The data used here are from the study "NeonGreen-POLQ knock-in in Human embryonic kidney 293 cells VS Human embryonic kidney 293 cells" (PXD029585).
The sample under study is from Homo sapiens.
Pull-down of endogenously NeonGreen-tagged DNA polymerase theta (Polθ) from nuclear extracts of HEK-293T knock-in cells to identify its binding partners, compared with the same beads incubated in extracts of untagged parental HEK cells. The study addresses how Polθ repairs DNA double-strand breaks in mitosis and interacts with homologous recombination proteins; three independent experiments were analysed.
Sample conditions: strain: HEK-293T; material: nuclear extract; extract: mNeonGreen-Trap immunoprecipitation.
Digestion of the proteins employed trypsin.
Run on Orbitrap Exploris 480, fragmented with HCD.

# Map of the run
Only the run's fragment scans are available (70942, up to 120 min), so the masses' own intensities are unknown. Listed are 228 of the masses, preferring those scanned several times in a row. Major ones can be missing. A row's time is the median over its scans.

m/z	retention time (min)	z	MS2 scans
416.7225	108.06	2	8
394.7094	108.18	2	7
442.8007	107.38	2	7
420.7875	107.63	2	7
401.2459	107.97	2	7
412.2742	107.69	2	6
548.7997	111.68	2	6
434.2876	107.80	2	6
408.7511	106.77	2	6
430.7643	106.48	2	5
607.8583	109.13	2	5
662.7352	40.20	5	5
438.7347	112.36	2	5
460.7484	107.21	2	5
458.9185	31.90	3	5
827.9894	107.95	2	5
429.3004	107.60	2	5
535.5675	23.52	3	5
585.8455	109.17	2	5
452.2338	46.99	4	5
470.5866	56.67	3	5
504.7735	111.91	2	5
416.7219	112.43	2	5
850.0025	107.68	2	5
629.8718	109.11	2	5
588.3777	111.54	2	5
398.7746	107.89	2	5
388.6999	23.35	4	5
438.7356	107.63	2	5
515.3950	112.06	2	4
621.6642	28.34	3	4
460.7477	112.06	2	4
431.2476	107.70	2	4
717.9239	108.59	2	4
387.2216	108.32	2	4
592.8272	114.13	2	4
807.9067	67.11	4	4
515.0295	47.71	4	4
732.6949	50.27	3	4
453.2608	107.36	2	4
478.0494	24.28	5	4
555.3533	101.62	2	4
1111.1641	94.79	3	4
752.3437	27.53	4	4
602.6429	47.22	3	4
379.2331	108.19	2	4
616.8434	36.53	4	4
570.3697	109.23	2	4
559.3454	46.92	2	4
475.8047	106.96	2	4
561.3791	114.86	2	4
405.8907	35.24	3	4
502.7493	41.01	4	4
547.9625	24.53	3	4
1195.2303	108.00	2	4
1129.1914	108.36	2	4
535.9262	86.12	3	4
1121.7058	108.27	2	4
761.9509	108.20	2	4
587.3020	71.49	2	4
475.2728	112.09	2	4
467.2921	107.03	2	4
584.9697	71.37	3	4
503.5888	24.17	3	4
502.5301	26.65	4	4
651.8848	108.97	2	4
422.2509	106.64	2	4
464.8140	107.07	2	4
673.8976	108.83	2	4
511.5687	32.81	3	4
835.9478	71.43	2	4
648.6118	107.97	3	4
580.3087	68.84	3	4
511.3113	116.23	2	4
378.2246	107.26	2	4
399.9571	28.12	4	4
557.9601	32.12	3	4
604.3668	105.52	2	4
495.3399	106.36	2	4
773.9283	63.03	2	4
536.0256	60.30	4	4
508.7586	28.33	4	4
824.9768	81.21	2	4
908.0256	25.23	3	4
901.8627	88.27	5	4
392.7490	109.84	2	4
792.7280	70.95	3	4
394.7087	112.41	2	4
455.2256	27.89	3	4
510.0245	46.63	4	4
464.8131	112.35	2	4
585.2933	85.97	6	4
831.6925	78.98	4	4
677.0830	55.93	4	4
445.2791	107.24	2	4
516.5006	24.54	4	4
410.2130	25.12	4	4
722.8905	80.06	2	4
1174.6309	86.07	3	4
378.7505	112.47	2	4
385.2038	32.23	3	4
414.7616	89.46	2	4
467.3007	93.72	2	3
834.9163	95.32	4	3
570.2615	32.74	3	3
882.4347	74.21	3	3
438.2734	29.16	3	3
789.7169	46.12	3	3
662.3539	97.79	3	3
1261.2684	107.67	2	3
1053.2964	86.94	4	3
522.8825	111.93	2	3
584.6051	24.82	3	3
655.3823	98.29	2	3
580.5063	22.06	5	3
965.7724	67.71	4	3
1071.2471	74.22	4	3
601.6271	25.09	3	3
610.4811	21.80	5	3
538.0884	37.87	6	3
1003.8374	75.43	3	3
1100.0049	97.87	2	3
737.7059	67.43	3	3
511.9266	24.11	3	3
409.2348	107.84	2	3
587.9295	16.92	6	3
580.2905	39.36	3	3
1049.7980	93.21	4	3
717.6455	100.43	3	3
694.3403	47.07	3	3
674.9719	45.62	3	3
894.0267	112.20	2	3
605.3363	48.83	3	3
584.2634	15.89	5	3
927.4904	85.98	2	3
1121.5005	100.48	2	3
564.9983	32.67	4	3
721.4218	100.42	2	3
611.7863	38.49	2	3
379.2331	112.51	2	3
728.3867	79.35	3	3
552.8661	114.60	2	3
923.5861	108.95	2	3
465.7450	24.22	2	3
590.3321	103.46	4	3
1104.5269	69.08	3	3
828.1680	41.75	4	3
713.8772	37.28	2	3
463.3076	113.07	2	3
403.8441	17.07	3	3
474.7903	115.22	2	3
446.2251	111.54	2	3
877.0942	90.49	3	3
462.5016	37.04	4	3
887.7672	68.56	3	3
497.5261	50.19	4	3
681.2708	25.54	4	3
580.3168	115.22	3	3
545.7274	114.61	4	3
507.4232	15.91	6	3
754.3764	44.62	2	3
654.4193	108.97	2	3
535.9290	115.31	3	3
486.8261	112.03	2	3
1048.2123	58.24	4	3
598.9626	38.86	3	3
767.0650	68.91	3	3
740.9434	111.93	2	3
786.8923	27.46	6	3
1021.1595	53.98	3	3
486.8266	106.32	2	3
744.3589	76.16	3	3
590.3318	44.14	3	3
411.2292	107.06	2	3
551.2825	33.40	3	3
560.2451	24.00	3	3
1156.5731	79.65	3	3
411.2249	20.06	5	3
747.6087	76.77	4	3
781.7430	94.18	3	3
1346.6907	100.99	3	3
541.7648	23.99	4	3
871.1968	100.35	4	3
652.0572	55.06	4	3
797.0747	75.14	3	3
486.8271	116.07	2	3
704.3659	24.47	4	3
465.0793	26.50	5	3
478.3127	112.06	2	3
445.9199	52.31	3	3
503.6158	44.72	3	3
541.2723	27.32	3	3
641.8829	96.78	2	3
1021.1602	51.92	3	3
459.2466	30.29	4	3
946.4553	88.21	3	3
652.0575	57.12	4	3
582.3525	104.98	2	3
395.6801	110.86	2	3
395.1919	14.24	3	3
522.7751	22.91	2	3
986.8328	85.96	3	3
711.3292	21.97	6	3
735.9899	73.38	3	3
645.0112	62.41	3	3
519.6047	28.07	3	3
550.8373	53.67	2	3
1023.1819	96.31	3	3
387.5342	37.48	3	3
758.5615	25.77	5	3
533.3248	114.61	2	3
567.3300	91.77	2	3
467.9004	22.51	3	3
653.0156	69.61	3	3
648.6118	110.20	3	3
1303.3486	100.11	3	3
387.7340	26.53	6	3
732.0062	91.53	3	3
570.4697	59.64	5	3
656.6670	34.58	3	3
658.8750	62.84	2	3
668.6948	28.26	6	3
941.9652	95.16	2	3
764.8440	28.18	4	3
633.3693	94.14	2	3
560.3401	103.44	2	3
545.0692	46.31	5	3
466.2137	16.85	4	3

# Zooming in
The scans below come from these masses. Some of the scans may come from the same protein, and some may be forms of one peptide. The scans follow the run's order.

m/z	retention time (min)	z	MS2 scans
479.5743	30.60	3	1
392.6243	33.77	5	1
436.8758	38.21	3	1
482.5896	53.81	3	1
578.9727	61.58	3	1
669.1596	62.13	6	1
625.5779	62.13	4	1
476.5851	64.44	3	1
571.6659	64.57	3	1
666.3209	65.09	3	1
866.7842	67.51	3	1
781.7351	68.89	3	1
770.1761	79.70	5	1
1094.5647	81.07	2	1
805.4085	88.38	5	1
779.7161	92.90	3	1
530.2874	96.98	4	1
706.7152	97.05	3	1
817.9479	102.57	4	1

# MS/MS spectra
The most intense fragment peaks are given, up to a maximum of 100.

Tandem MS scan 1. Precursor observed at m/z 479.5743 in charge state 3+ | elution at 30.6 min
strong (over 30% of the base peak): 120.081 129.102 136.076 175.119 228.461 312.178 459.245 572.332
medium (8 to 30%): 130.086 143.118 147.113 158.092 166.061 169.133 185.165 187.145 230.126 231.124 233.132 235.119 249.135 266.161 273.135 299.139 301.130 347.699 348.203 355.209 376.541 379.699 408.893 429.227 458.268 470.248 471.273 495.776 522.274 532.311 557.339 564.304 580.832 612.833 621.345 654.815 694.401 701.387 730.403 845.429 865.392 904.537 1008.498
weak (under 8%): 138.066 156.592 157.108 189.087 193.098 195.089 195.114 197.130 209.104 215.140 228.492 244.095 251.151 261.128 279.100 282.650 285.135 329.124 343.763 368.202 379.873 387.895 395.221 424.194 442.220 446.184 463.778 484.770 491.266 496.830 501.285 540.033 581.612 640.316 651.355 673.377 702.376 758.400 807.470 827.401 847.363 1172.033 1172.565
Annotation: 175.119 y1 +R, 312.178 y2 +H, 156.592 y2^2+, 459.245 y3 +F, 230.126 y3^2+, 572.332 y4 +I, 673.377 y5 +T, 730.403 y6 +G, 845.429 y7 +D, 1008.498 y8 +Y, 654.815 y10^2+ +HY, 266.161 b2 +KH, 429.227 b3 +Y, 865.392 b7, 157.108 y1-H2O, 158.092 y1-NH3, 442.220 y3-NH3, 827.401 y7-H2O, 249.135 b2-NH3, 847.363 b7-H2O, 424.194 b7-H2O^2+, 120.081 F immonium, 136.076 Y immonium
Possible peptides:
- KHYYDGTIFHR | 99%
From: RING-type E3 ubiquitin-protein ligase PPIL2 (PPIL2, Q13356)

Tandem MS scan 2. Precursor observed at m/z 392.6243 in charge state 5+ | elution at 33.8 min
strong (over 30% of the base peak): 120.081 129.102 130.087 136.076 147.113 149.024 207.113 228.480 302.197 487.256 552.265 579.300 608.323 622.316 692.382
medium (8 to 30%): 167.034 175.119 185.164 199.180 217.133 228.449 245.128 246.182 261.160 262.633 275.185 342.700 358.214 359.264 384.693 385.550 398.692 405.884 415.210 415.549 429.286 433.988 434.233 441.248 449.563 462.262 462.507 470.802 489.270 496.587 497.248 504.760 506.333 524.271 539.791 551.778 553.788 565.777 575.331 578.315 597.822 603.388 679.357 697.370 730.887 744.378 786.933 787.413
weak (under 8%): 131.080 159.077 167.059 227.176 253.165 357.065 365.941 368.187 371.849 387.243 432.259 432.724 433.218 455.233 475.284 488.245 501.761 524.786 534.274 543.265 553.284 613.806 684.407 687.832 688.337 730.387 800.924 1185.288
Annotation: 147.113 y1 +K, 246.182 y2 +V, 359.264 y3 +L, 506.333 y4 +F, 603.388 y5 +P, 302.197 y5^2+, 385.550 y9^3+, 578.315 y14^3+, 227.176 b2 +II, 800.924 b13^2+, 129.102 y1-H2O, 130.087 y1-NH3, 199.180 a2, 358.214 int. PFL, 120.081 F immonium
Possible peptides:
- IIIRGHDEREHPFLVK | 90%
From: DNA-dependent protein kinase catalytic subunit (PRKDC, P78527)

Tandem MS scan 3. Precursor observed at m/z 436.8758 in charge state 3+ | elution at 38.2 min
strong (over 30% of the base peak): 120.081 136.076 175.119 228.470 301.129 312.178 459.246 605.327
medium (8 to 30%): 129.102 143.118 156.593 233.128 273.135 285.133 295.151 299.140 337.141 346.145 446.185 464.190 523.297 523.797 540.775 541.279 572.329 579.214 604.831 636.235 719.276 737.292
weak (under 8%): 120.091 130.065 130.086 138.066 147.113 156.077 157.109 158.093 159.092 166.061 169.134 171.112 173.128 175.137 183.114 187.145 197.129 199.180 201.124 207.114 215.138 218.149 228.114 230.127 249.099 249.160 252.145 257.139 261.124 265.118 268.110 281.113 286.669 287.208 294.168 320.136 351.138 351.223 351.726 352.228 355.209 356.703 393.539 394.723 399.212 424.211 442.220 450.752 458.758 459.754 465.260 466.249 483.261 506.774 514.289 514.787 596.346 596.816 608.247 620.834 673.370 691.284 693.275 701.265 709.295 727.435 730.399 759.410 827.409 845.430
Relative to scan 1, the neutral mass is about 128.10 Da lighter. The peaks in common include scan 1's y2, y2^2+, y3, y3^2+, y4, y5, y6 and y7. Moved by the same mass: that scan's b3 to 301.129 (b2 here), b7 to 737.292 (b6 here).
Annotation: 175.119 y1 +R, 312.178 y2 +H, 156.593 y2^2+, 459.246 y3 +F, 230.127 y3^2+, 572.329 y4 +I, 286.669 y4^2+, 673.370 y5 +T, 730.399 y6 +G, 845.430 y7 +D, 301.129 b2 +HY, 464.190 b3 +Y, 579.214 b4 +D, 636.235 b5 +G, 737.292 b6 +T, 157.109 y1-H2O, 158.093 y1-NH3, 294.168 y2-H2O, 295.151 y2-NH3, 442.220 y3-NH3, 356.703 y6-H2O^2+, 827.409 y7-H2O, 446.185 b3-H2O, 281.113 b4-H2O^2+, 719.276 b6-H2O, 273.135 a2, 608.247 a5, 709.295 a6, 187.145 int. TI-CO, 197.129 int. TI-H2O, 215.138 int. TI, 257.139 int. FH-CO, 285.133 int. FH, 120.081 F immonium, 136.076 Y immonium
Possible peptides:
- HYYDGTIFHR | 99%
From: RING-type E3 ubiquitin-protein ligase PPIL2 (PPIL2, Q13356)

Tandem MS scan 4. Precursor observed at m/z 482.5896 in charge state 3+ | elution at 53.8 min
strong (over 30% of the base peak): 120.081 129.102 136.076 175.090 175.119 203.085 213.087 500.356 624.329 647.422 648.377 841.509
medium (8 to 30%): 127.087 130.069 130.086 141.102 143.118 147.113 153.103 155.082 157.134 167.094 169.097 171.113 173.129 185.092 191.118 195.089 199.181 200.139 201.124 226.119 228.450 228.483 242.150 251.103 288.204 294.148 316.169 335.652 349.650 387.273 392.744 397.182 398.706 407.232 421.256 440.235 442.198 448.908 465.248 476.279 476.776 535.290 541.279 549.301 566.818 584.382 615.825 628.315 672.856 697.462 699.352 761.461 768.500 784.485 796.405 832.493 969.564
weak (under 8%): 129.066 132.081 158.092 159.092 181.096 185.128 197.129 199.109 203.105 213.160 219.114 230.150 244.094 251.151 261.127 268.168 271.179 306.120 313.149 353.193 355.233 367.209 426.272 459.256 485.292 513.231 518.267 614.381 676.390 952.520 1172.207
Annotation: 175.119 y1 +R, 288.204 y2 +L, 387.273 y3 +V, 500.356 y4 +I, 647.422 y5 +F, 784.485 y6 +H, 392.744 y6^2+, 841.509 y7 +G, 421.256 y7^2+, 969.564 y8 +Q, 485.292 y8^2+, 566.818 y9^2+ +Y, 624.329 y10^2+ +D, 672.856 y11^2+ +P, 448.908 y11^3+, 199.109 b2 +TP, 158.092 y1-NH3, 271.179 y2-NH3, 476.776 y8-NH3^2+, 615.825 y10-NH3^2+, 181.096 b2-H2O, 171.113 a2, 120.081 F immonium, 136.076 Y immonium
Possible peptides:
- TPDYQGHFIVLR | 99%
From: Protein GUCD1 (GUCD1, Q96NT3)

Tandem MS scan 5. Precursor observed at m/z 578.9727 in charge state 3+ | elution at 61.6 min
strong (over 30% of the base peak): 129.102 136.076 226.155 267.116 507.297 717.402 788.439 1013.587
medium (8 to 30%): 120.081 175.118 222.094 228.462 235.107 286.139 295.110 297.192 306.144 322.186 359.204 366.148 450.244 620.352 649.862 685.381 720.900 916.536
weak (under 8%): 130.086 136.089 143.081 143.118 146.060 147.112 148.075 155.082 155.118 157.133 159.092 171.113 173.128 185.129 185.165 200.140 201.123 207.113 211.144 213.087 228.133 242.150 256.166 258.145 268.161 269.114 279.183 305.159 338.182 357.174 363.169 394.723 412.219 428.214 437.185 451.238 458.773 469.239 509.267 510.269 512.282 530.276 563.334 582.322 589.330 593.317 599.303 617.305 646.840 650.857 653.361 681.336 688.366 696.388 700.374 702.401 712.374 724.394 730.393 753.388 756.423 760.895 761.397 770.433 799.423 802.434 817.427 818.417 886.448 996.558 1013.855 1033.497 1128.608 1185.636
Annotation: 175.118 y1 +R, 322.186 y2 +F, 450.244 y4 +GA, 563.334 y5 +L, 620.352 y6 +G, 717.402 y7 +P, 359.204 y7^2+, 788.439 y8 +A, 394.723 y8^2+, 916.536 y9 +K, 458.773 y9^2+, 1013.587 y10 +P, 507.297 y10^2+, 1128.608 y11 +D, 1185.636 y12 +G, 593.317 y12^2+, 649.862 y13^2+ +L, 685.381 y14^2+ +A, 720.900 y15^2+ +A, 802.434 y16^2+ +Y, 295.110 b2 +MY, 366.148 b3 +A, 437.185 b4 +A, 305.159 y2-NH3, 700.374 y7-NH3, 996.558 y10-NH3, 267.116 a2, 143.081 int. AA, 143.118 int. LG-CO, 155.082 int. PG, 157.133 int. AL-CO, 171.113 int. LG, 185.129 int. AL, 200.140 int. KA, 207.113 int. YA-CO, 213.087 int. DP, 226.155 int. PK, 228.133 int. GLG, 235.107 int. YA, 242.150 int. ALG, 256.166 int. AAL, 286.139 int. LGD, 297.192 int. PKA, 306.144 int. YAA, 357.174 int. ALGD, 412.219 int. DPKA, 120.081 F immonium, 136.076 Y immonium
Possible peptides:
- MYAALGDPKAPGLGAFR | 99%
From: DNA-dependent protein kinase catalytic subunit (PRKDC, P78527)

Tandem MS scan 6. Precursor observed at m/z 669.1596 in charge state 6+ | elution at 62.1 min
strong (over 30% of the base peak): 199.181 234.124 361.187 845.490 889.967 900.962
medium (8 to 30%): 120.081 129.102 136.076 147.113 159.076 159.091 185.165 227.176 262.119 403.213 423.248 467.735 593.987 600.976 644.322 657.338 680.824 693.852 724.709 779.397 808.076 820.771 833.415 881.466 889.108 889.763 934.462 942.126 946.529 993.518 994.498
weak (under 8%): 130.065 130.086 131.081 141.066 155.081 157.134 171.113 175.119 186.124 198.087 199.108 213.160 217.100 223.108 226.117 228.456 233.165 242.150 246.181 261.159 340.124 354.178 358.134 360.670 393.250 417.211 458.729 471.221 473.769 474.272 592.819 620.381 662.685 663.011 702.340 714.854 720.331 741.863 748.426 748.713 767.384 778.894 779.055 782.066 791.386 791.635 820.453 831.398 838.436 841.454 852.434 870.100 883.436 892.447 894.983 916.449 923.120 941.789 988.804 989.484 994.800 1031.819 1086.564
Annotation: 175.119 y1 +R, 881.466 y8, 592.819 y10^2+ +FR, 657.338 y11^2+ +E, 714.854 y12^2+ +D, 778.894 y13^2+ +K, 852.434 y14^2+ +F, 900.962 y15^2+ +P, 600.976 y15^3+, 993.518 y17^2+ +GK, 662.685 y17^3+, 1086.564 y18^2+ +W, 724.709 y18^3+, 779.055 y19^3+ +Y, 808.076 y20^3+ +S, 870.100 y22^3+ +GE, 889.108 y23^3+ +G, 941.789 y25^3+ +GT, 994.498 y27^3+ +GT, 262.119 b2 +NF, 361.187 b3 +V, 474.272 b4 +I, 831.398 b8, 767.384 y7-NH3, 892.447 y15-NH3^2+, 234.124 a2, 358.134 int. QGGD, 120.081 F immonium, 136.076 Y immonium, 159.091 W immonium, 779.397 y19^3+ iso1, 942.126 y25^3+ iso1
Possible peptides:
- NFVIQGGDPTGTGTGGESYWGKPFKDEFRPNLSHTGR | 99%
From: RING-type E3 ubiquitin-protein ligase PPIL2 (PPIL2, Q13356)

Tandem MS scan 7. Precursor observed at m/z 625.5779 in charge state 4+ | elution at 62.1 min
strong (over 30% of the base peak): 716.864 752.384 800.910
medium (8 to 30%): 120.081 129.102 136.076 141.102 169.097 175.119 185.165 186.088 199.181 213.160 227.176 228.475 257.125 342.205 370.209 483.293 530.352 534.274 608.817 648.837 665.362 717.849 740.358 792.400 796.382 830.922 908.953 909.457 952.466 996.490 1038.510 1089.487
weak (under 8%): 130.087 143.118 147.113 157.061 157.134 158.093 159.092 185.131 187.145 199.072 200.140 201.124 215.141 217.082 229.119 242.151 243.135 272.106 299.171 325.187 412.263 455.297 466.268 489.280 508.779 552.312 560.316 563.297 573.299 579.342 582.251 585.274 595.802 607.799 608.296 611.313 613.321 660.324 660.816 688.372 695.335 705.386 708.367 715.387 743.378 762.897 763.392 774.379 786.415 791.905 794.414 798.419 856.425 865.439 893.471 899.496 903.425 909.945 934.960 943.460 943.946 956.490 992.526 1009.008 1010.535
Annotation: 175.119 y1 +R, 530.352 y4 +KAR, 508.779 y8^2+, 573.299 y9^2+ +E, 608.817 y10^2+ +A, 665.362 y11^2+ +L, 716.864 y12^2+ +C, 752.384 y13^2+ +A, 800.910 y14^2+ +P, 534.274 y14^3+, 865.439 y15^2+ +E, 908.953 y16^2+ +S, 952.466 y17^2+ +S, 1009.008 y18^2+ +L, 227.176 b2 +II, 483.293 b5 +ANA, 899.496 b9, 158.093 y1-NH3, 743.378 y13-H2O^2+, 791.905 y14-H2O^2+, 792.400 y14-NH3^2+, 856.425 y15-H2O^2+, 943.460 y17-H2O^2+, 943.946 y17-NH3^2+, 466.268 b5-NH3, 199.181 a2, 455.297 a5, 141.102 int. PA-CO, 157.134 int. IA-CO, 169.097 int. PA, 185.131 int. IA, 186.088 int. AN, 199.072 int. SE-H2O, 200.140 int. KA, 201.124 int. LS, 215.141 int. EI-CO, 217.082 int. SE, 243.135 int. EI, 257.125 int. ANA, 272.106 int. PAC, 299.171 int. IAN, 370.209 int. IANA, 585.274 int. PACLAE, 909.457 y16^2+ iso1
Possible peptides:
- IIANALSSEPACLAEIEEDKARR | 99%
From: DNA-dependent protein kinase catalytic subunit (PRKDC, P78527)

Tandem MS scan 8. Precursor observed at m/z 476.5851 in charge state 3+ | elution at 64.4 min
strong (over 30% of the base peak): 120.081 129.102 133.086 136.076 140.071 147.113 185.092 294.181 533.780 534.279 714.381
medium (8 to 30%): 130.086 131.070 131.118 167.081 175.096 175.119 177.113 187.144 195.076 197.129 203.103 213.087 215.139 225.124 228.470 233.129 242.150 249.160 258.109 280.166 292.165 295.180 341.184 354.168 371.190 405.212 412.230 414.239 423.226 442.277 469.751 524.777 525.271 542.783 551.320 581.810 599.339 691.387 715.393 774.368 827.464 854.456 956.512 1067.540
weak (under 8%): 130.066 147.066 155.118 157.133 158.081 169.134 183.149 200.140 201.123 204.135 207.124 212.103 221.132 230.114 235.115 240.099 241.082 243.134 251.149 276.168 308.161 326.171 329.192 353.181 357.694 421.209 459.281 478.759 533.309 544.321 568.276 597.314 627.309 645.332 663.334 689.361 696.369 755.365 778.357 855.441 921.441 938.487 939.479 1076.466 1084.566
Annotation: 147.113 y1 +K, 294.181 y2 +F, 423.226 y3 +E, 551.320 y4 +K, 276.168 y4^2+, 357.694 y5^2+ +Y, 827.464 y6 +L, 414.239 y6^2+, 956.512 y7 +E, 478.759 y7^2+, 1084.566 y8 +Q, 542.783 y8^2+, 599.339 y9^2+ +L, 714.381 b6, 129.102 y1-H2O, 130.086 y1-NH3, 405.212 y3-H2O, 533.309 y4-H2O, 938.487 y7-H2O, 939.479 y7-NH3, 469.751 y7-H2O^2+, 1067.540 y8-NH3, 533.780 y8-H2O^2+, 534.279 y8-NH3^2+, 213.087 b2-H2O, 326.171 b3-H2O, 696.369 b6-H2O, 203.103 a2, 187.144 int. TL-CO, 197.129 int. TL-H2O, 215.139 int. TL, 225.124 int. EL-H2O, 230.114 int. QE-CO, 240.099 int. QE-H2O, 242.150 int. LQ, 243.134 int. EL, 258.109 int. QE, 292.165 int. YK, 421.209 int. YKE, 568.276 int. YKEF, 120.081 F immonium, 136.076 Y immonium
Possible peptides:
- ETLQELYKEFK | 99%
From: RING-type E3 ubiquitin-protein ligase PPIL2 (PPIL2, Q13356)

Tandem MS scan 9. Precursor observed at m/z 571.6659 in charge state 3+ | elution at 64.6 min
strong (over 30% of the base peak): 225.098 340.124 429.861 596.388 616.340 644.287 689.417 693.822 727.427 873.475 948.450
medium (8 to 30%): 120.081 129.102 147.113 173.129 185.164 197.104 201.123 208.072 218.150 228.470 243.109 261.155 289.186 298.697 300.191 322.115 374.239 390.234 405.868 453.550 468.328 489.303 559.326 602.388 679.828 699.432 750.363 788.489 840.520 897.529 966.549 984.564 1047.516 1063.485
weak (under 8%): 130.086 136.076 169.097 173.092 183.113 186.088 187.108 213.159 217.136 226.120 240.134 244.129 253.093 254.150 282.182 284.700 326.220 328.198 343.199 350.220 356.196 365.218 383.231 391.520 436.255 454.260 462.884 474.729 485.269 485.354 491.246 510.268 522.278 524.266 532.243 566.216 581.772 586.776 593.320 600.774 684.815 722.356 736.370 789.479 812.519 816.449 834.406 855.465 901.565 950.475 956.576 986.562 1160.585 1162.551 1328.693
Annotation: 147.113 y1 +K, 261.155 y2 +N, 374.239 y3 +I, 616.340 y6 +GGQ, 365.218 y7^2+ +L, 816.449 y8 +S, 873.475 y9 +G, 986.562 y10 +L, 468.328 b4, 596.388 b5 +Q, 298.697 b5^2+, 727.427 b6 +M, 897.529 b8 +LG, 984.564 b9 +S, 129.102 y1-H2O, 130.086 y1-NH3, 244.129 y2-NH3, 485.269 y4-NH3, 855.465 y9-H2O, 966.549 b9-H2O, 699.432 a6, 956.576 a9, 243.109 int. GGQ
Possible peptides:
- IRVVQMLGSLGGQINK | 99%
From: DNA-dependent protein kinase catalytic subunit (PRKDC, P78527)
Apparently also in the isolation window: SHDPEEAIRHDVIVSIVTAAK (4+, m/z 572.56): 218.150 y2, 225.098 b2, 289.186 y3, 340.124 b3, 390.234 y4, 489.303 y5, 566.216 b5, 602.388 y6, 689.417 y7, 788.489 y8, 901.565 y9

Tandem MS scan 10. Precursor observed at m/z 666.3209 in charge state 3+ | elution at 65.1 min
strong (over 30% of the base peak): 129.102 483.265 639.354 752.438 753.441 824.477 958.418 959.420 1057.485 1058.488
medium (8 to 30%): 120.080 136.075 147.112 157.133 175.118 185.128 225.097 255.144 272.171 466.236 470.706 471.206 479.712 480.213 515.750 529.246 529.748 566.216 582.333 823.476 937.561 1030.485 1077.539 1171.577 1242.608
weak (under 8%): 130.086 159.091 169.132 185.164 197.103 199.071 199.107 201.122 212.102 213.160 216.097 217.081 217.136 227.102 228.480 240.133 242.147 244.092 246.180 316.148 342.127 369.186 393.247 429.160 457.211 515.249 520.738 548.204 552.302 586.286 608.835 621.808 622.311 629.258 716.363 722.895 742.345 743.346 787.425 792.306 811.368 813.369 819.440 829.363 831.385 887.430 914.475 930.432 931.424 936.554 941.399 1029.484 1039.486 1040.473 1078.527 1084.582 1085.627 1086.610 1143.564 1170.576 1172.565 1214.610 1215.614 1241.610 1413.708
Annotation: 147.112 y1 +K, 246.180 y2 +V, 393.247 y3 +F, 914.475 y8, 1077.539 y9 +Y, 716.363 y12^2+ +PEK, 930.432 y16^2+, 225.097 b2 +HS, 566.216 b5 +PED, 792.306 b7 +PE, 129.102 y1-H2O, 130.086 y1-NH3, 1413.708 y12-H2O, 548.204 b5-H2O, 197.103 a2, 120.080 F immonium, 136.075 Y immonium
Possible peptides:
- HSPEDPEKYSCFALFVK | 90%
From: DNA-dependent protein kinase catalytic subunit (PRKDC, P78527)

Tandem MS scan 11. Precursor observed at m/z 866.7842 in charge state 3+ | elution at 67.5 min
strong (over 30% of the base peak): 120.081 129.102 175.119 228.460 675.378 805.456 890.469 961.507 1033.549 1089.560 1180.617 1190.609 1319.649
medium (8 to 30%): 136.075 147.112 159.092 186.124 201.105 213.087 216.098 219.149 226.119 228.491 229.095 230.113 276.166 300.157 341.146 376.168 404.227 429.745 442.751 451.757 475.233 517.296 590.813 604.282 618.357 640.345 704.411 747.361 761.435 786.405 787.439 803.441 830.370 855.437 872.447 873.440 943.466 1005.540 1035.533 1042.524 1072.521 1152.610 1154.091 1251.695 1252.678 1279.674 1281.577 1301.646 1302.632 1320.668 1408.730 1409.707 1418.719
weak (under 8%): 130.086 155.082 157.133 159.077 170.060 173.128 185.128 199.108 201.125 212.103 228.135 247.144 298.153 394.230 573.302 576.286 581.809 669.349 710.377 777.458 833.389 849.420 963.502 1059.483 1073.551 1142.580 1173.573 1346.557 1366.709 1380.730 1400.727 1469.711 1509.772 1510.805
Annotation: 175.119 y1 +R, 276.166 y2 +T, 404.227 y3 +Q, 618.357 y5 +TL, 675.378 y6 +G, 803.441 y7 +Q, 890.469 y8 +S, 961.507 y9 +A, 1089.560 y10 +Q, 1190.609 y11 +T, 1319.649 y12 +E, 1418.719 y13 +V, 704.411 b6, 805.456 b7 +T, 451.757 b8^2+ +P, 1033.549 b9 +M, 1180.617 b10 +F, 590.813 b10^2+, 1279.674 b11 +V, 640.345 b11^2+, 1408.730 b12 +E, 1509.772 b13 +T, 786.405 y7-NH3, 873.440 y8-NH3, 1173.573 y11-NH3, 1301.646 y12-H2O, 1302.632 y12-NH3, 1400.727 y13-H2O, 475.233 b4-NH3, 787.439 b7-H2O, 394.230 b7-H2O^2+, 442.751 b8-H2O^2+, 581.809 b10-H2O^2+, 777.458 a7, 1251.695 a11, 1380.730 a12, 159.077 int. AS, 173.128 int. TV-CO, 199.108 int. TP, 201.125 int. TV, 212.103 int. TQ-H2O, 216.098 int. SQ, 219.149 int. FV-CO, 230.113 int. TQ, 247.144 int. FV, 376.168 int. PMF, 604.282 int. PMFVE, 120.081 F immonium
Possible peptides:
- FRSTVLTPMFVETQASQGTLQTR | 99%
From: DNA-dependent protein kinase catalytic subunit (PRKDC, P78527)

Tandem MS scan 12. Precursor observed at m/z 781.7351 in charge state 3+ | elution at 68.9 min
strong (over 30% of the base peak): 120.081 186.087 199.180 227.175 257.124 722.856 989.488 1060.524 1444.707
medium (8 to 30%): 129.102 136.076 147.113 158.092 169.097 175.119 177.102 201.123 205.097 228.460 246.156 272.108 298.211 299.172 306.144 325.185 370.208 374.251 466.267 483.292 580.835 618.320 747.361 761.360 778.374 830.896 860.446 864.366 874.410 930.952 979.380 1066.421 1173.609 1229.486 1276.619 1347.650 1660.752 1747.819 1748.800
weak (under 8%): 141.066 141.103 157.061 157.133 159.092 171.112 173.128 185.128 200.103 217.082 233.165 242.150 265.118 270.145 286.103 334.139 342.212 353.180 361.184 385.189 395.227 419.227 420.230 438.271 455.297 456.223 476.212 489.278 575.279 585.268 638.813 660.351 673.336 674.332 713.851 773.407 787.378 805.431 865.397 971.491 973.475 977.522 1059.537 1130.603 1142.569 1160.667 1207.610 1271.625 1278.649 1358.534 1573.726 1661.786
Relative to scan 7, the neutral mass is about 156.10 Da lighter. The peaks in common include scan 7's b2, b5 and y1. Shifted by that mass, divided by the ion's charge: that scan's y4 to 374.251 (y3 here), y12^2+ to 638.813 (y11^2+ here), y13^2+ to 674.332 (y12^2+ here), y14^2+ to 722.856 (y13^2+ here), y15^2+ to 787.378 (y14^2+ here).
Annotation: 175.119 y1 +R, 246.156 y2 +A, 374.251 y3 +K, 489.278 y4 +D, 618.320 y5 +E, 747.361 y6 +E, 860.446 y7 +I, 989.488 y8 +E, 1060.524 y9 +A, 1173.609 y10 +L, 1276.619 y11 +C, 638.813 y11^2+, 1347.650 y12 +A, 674.332 y12^2+, 1444.707 y13 +P, 722.856 y13^2+, 787.378 y14^2+ +E, 830.896 y15^2+ +S, 1747.819 y16 +S, 874.410 y16^2+, 930.952 y17^2+ +L, 227.175 b2 +II, 298.211 b3 +A, 483.292 b5 +NA, 158.092 y1-NH3, 713.851 y13-H2O^2+, 778.374 y14-H2O^2+, 865.397 y16-H2O^2+, 395.227 b4-NH3, 466.267 b5-NH3, 199.180 a2, 455.297 a5, 141.103 int. PA-CO, 157.133 int. IA-CO, 169.097 int. PA, 173.128 int. LS-CO, 185.128 int. IA, 186.087 int. AN, 201.123 int. LS, 217.082 int. SE, 257.124 int. ANA, 272.108 int. PAC, 299.172 int. IAN, 370.208 int. IANA, 385.189 int. PACL, 456.223 int. PACLA, 585.268 int. PACLAE
Possible peptides:
- IIANALSSEPACLAEIEEDKAR | 99%
From: DNA-dependent protein kinase catalytic subunit (PRKDC, P78527)

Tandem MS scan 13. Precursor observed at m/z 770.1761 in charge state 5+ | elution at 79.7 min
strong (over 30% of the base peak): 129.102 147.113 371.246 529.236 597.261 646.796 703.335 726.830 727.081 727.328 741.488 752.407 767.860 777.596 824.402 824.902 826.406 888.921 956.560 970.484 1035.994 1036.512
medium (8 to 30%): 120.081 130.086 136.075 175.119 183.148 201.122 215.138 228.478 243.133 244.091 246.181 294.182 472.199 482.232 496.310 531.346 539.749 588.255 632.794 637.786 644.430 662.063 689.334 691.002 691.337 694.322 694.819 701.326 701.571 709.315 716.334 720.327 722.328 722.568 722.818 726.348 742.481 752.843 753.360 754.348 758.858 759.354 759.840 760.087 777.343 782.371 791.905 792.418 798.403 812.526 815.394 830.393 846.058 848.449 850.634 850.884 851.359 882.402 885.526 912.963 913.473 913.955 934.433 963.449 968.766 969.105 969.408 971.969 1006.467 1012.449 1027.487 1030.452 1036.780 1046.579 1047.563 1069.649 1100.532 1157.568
Annotation: 147.113 y1 +K, 246.181 y2 +V, 531.346 y5 +TAL, 644.430 y6 +L, 741.488 y7 +P, 371.246 y7^2+, 812.526 y8 +A, 1046.579 y10 +CM, 791.905 y14^2+, 848.449 y15^2+ +L, 912.963 y16^2+ +E, 970.484 y17^2+ +D, 1035.994 y18^2+ +M, 691.002 y18^3+, 1100.532 y19^2+ +E, 529.236 b4, 727.328 b6 +PT, 826.406 b7 +V, 963.449 b8 +H, 482.232 b8^2+, 539.749 b9^2+ +D, 597.261 b10^2+ +D, 646.796 b11^2+ +V, 703.335 b12^2+ +L, 767.860 b13^2+ +E, 824.402 b14^2+ +L, 888.921 b15^2+ +E, 934.433 b23^3+, 968.766 b24^3+ +C, 1012.449 b25^3+ +M, 129.102 y1-H2O, 130.086 y1-NH3, 1027.487 y18-NH3^2+, 709.315 b6-H2O, 588.255 b10-H2O^2+, 637.786 b11-H2O^2+, 694.322 b12-H2O^2+, 694.819 b12-NH3^2+, 758.858 b13-H2O^2+, 759.354 b13-NH3^2+, 815.394 b14-H2O^2+, 201.122 int. TV, 215.138 int. LT, 243.133 int. LE, 472.199 int. DELN, 496.310 int. PLTAL, 691.337 y18^3+ iso1, 824.902 b14^2+ iso1, 969.105 b24^3+ iso1
Possible peptides:
- EQRDPTVHDDVLELEMDELNRHECMAPLTALVK | 99%
From: DNA-dependent protein kinase catalytic subunit (PRKDC, P78527)

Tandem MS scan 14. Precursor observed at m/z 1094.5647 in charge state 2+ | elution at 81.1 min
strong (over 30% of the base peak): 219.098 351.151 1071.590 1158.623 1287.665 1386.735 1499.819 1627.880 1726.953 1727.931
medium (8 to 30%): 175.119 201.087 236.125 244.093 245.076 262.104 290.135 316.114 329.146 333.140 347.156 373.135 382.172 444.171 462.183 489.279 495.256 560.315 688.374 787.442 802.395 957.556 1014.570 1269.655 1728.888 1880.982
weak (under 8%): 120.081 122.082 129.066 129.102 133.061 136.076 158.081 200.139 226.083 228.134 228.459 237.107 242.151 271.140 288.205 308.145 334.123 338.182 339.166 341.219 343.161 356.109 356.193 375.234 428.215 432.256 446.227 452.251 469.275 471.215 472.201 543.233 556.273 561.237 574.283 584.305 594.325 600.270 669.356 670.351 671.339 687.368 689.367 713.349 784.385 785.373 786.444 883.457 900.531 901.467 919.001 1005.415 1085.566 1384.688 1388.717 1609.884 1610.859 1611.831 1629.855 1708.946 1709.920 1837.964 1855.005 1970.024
Annotation: 175.119 y1 +R, 444.171 b4, 785.373 b7 +LEV, 1269.655 b11, 1158.623 y10-H2O, 1287.665 y11-NH3, 1386.735 y12-NH3, 1726.953 y15-H2O, 1727.931 y15-NH3, 1085.566 precursor-H2O^2+, 316.114 int. GEE
Possible peptides:
- QGEELEVVQKEVAEM(+15.99)LKGR | 45%
From: RNA exonuclease 4 (REXO4, Q9GZR2), if the peptide is right

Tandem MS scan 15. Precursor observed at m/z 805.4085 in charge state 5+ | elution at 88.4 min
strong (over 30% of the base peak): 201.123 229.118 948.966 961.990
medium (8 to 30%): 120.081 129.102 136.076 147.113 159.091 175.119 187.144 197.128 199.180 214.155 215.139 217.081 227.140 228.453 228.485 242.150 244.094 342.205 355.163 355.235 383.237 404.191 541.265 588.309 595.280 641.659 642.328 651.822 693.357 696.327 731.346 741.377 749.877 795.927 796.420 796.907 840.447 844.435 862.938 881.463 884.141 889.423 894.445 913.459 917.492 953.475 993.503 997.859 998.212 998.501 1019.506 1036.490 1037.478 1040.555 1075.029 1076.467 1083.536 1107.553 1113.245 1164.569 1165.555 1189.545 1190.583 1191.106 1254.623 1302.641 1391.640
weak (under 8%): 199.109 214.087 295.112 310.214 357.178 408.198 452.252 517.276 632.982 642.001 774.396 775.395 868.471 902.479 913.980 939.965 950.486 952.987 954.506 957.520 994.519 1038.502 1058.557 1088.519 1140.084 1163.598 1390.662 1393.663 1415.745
Annotation: 147.113 y1 +K, 383.237 y3 +HV, 894.445 y7, 993.503 y8 +V, 1107.553 y9 +N, 1254.623 y10 +F, 862.938 y14^2+, 913.459 y15^2+ +T, 961.990 y16^2+ +P, 641.659 y16^3+, 1019.506 y17^2+ +D, 1083.536 y18^2+ +Q, 1140.084 y19^2+ +L, 1190.583 y20^2+ +T, 950.486 y24^3+, 229.118 b2 +DL, 342.205 b3 +L, 1302.641 b11, 651.822 b11^2+, 129.102 y1-H2O, 796.907 y13-H2O^2+, 952.987 y16-H2O^2+, 953.475 y16-NH3^2+, 1075.029 y18-NH3^2+, 201.123 a2, 357.178 int. QDI, 541.265 int. PTNLD, 731.346 int. PFSRQD, 120.081 F immonium, 136.076 Y immonium
Possible peptides:
- DLLTDEPFSRQDIITLQDPTNLDKFNVSNFYHVK | 99%
From: RING-type E3 ubiquitin-protein ligase PPIL2 (PPIL2, Q13356)
Apparently also in the isolation window: FM(+15.99)LVLASNQPEQFDWAINDR (3+, m/z 804.05): 175.119 y1, 295.112 b2, 404.191 y3, 408.198 b3, 588.309 y5, 1036.490 y8

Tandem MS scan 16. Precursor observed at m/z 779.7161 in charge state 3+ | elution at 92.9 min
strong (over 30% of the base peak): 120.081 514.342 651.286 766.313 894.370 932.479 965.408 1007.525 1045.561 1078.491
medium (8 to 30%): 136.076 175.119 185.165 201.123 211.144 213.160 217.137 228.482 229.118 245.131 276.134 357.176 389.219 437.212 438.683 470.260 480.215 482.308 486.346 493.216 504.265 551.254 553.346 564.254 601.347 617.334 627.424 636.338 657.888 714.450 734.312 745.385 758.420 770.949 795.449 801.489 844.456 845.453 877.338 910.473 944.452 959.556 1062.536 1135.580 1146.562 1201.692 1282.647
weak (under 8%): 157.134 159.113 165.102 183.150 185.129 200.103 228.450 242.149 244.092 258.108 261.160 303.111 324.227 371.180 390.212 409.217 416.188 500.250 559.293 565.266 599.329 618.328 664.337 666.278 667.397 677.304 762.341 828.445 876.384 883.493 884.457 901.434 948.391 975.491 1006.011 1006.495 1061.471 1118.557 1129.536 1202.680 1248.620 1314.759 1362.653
Annotation: 175.119 y1 +R, 390.212 y3 +SQ, 493.216 y4 +C, 564.254 y5 +A, 651.286 y6 +S, 766.313 y7 +D, 894.370 y8 +Q, 965.408 y9 +A, 1078.491 y10 +L, 1362.653 y13 +NGI, 229.118 b2 +VE, 357.176 b3 +Q, 470.260 b4 +L, 617.334 b5 +F, 745.385 b6 +Q, 844.456 b7 +V, 975.491 b8 +M, 1146.562 b10 +NG, 877.338 y8-NH3, 438.683 y8-H2O^2+, 948.391 y9-NH3, 1061.471 y10-NH3, 1129.536 b10-NH3, 201.123 a2, 1118.557 a10, 303.111 int. MNG, 389.219 int. QLF, 120.081 F immonium
Possible peptides:
- VEQLFQVMNGILAQDSACSQR | 99%
From: DNA-dependent protein kinase catalytic subunit (PRKDC, P78527)

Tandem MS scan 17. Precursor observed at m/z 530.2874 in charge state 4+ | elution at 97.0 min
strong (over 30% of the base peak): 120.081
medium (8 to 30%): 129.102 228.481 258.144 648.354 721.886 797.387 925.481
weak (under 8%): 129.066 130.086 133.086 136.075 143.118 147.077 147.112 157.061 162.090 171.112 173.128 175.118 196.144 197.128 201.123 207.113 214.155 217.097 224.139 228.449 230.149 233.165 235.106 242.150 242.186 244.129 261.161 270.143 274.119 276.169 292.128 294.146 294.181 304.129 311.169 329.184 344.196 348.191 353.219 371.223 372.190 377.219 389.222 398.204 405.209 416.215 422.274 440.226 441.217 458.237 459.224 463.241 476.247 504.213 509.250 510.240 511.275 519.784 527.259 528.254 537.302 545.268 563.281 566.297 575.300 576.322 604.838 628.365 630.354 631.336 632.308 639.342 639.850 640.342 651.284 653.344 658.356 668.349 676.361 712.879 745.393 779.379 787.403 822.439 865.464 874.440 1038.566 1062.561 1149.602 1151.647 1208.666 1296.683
Annotation: 147.112 y1 +K, 294.181 y2 +F, 422.274 y3 +K, 537.302 y4 +D, 668.349 y5 +M, 797.387 y6 +E, 925.481 y7 +K, 463.241 y7^2+, 1038.566 y8 +L, 519.784 y8^2+, 1151.647 y9 +I, 576.322 y9^2+, 1208.666 y10 +G, 604.838 y10^2+, 648.354 y11^2+ +S, 721.886 y12^2+ +F, 865.464 y15^2+ +SSL, 242.150 b2 +QL, 389.222 b3 +F, 476.247 b4 +S, 563.281 b5 +S, 676.361 b6 +L, 129.102 y1-H2O, 130.086 y1-NH3, 276.169 y2-H2O, 779.379 y6-H2O, 511.275 y8-NH3^2+, 639.342 y11-H2O^2+, 639.850 y11-NH3^2+, 712.879 y12-H2O^2+, 224.139 b2-H2O, 372.190 b3-NH3, 458.237 b4-H2O, 459.224 b4-NH3, 545.268 b5-H2O, 658.356 b6-H2O, 1062.561 b10-H2O, 214.155 a2, 143.118 int. GI-CO, 171.112 int. GI, 173.128 int. SL-CO, 201.123 int. SL, 207.113 int. FS-CO, 217.097 int. FS-H2O, 230.149 int. KE-CO, 233.165 int. LF-CO, 235.106 int. FS, 242.186 int. LK, 244.129 int. DK, 258.144 int. KE, 261.161 int. LF, 274.119 int. FSG-H2O, 292.128 int. FSG, 348.191 int. LFS, 504.213 int. KEMD, 120.081 F immonium
Possible peptides:
- QLFSSLFSGILKEMDKFK | 99%
From: DNA-dependent protein kinase catalytic subunit (PRKDC, P78527)

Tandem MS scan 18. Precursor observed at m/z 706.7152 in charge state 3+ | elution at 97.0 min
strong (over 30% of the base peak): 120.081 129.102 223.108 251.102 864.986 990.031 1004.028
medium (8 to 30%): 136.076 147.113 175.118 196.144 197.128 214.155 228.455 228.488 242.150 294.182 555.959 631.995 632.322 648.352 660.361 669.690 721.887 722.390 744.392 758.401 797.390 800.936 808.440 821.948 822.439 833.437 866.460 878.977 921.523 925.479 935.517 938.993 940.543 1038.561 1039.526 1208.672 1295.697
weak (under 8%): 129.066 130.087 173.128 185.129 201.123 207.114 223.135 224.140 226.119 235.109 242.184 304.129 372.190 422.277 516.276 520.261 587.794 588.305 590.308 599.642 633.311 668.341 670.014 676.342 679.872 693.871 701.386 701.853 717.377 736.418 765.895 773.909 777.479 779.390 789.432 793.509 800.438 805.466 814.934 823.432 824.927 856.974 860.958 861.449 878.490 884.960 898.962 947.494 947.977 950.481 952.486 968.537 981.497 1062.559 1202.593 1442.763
The same neutral mass as scan 17, in a different charge state and at about the same time. The peaks in common include that scan's y3, y5, y6, y7, y8, y10, y11^2+ and y12^2+.
Annotation: 147.113 y1 +K, 294.182 y2 +F, 422.277 y3 +K, 668.341 y5 +MD, 797.390 y6 +E, 925.479 y7 +K, 1038.561 y8 +L, 1208.672 y10 +GI, 1295.697 y11 +S, 648.352 y11^2+, 1442.763 y12 +F, 721.887 y12^2+, 821.948 y14^2+ +SL, 938.993 y16^2+ +FS, 242.150 b2 +QL, 823.432 b7, 129.102 y1-H2O, 130.087 y1-NH3, 224.140 b2-H2O, 372.190 b3-NH3, 1062.559 b10-H2O, 717.377 b13-NH3^2+, 214.155 a2, 120.081 F immonium, 722.390 y12^2+ iso1
Possible peptides:
- QLFSSLFSGILKEMDKFK | 99%
From: DNA-dependent protein kinase catalytic subunit (PRKDC, P78527)

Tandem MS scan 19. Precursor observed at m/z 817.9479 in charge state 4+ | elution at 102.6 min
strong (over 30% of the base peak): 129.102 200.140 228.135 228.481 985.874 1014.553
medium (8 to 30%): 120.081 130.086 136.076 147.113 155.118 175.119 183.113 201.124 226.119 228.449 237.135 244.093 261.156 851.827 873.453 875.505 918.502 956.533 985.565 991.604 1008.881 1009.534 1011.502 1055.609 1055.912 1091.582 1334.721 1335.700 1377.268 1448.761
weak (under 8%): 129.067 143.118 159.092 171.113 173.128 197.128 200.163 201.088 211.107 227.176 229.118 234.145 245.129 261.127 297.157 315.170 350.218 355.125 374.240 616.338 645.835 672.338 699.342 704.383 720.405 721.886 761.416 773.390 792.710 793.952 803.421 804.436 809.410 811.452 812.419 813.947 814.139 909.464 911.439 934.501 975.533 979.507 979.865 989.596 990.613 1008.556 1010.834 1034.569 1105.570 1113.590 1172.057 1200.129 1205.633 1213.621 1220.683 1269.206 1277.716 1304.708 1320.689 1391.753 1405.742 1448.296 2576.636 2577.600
Relative to scan 9, the neutral mass is about 1555.79 Da heavier. The peaks in common include scan 9's y1, y2, y3 and y6.
Annotation: 147.113 y1 +K, 261.156 y2 +N, 374.240 y3 +I, 616.338 y6 +GGQ, 991.604 y18^2+, 1220.683 y22^2+, 814.139 y22^3+, 851.827 y23^3+ +I, 875.505 y24^3+ +A, 1377.268 y25^2+ +E, 918.502 y25^3+, 956.533 y26^3+ +N, 1014.553 y28^3+ +SS, 228.135 b2 +NL, 315.170 b3 +S, 1448.296 b27^2+, 129.102 y1-H2O, 130.086 y1-NH3, 211.107 b2-NH3, 297.157 b3-H2O, 1011.502 b10-H2O, 200.140 a2
Possible peptides:
- NLSSNEAISLEEIRIRVVQMLGSLGGQINK | 90%
From: DNA-dependent protein kinase catalytic subunit (PRKDC, P78527)

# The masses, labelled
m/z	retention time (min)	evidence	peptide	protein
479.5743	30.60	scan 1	KHYYDGTIFHR	PPIL2
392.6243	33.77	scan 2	IIIRGHDEREHPFLVK	PRKDC
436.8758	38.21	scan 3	HYYDGTIFHR	PPIL2
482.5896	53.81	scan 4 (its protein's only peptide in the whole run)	TPDYQGHFIVLR	GUCD1 (rests on one peptide)
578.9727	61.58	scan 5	MYAALGDPKAPGLGAFR	PRKDC
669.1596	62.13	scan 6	NFVIQGGDPTGTGTGGESYWGKPFKDEFRPNLSHTGR	PPIL2
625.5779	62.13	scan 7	IIANALSSEPACLAEIEEDKARR	PRKDC
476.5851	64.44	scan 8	ETLQELYKEFK	PPIL2
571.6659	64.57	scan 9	IRVVQMLGSLGGQINK	PRKDC
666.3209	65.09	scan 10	HSPEDPEKYSCFALFVK	PRKDC
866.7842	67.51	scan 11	FRSTVLTPMFVETQASQGTLQTR	PRKDC
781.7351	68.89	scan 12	IIANALSSEPACLAEIEEDKAR	PRKDC
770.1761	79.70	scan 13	EQRDPTVHDDVLELEMDELNRHECMAPLTALVK	PRKDC
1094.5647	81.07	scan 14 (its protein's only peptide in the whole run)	QGEELEVVQKEVAEM(+15.99)LKGR (only a guess)	REXO4, if the peptide is right (rests on one peptide)
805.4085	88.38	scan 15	DLLTDEPFSRQDIITLQDPTNLDKFNVSNFYHVK	PPIL2
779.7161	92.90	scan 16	VEQLFQVMNGILAQDSACSQR	PRKDC
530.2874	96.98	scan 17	QLFSSLFSGILKEMDKFK	PRKDC
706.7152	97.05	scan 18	QLFSSLFSGILKEMDKFK	PRKDC
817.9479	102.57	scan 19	NLSSNEAISLEEIRIRVVQMLGSLGGQINK	PRKDC

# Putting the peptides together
- Scans 1, 3, 6, 8 and 15: 5 peptides of RING-type E3 ubiquitin-protein ligase PPIL2 (PPIL2, Q13356). These scans cover residues 143-176, 206-216, 313-323 and 327-363 of its 520 residues.
- Scans 2, 5, 7, 9, 10, 11, 12, 13, 16, 17, 18 and 19: 11 peptides of DNA-dependent protein kinase catalytic subunit (PRKDC, P78527). These scans cover residues 693-709, 839-868, 2070-2102, 2597-2619, 2807-2824, 3336-3358, 3613-3629, 3738-3753 and 3764-3784 of its 4128 residues.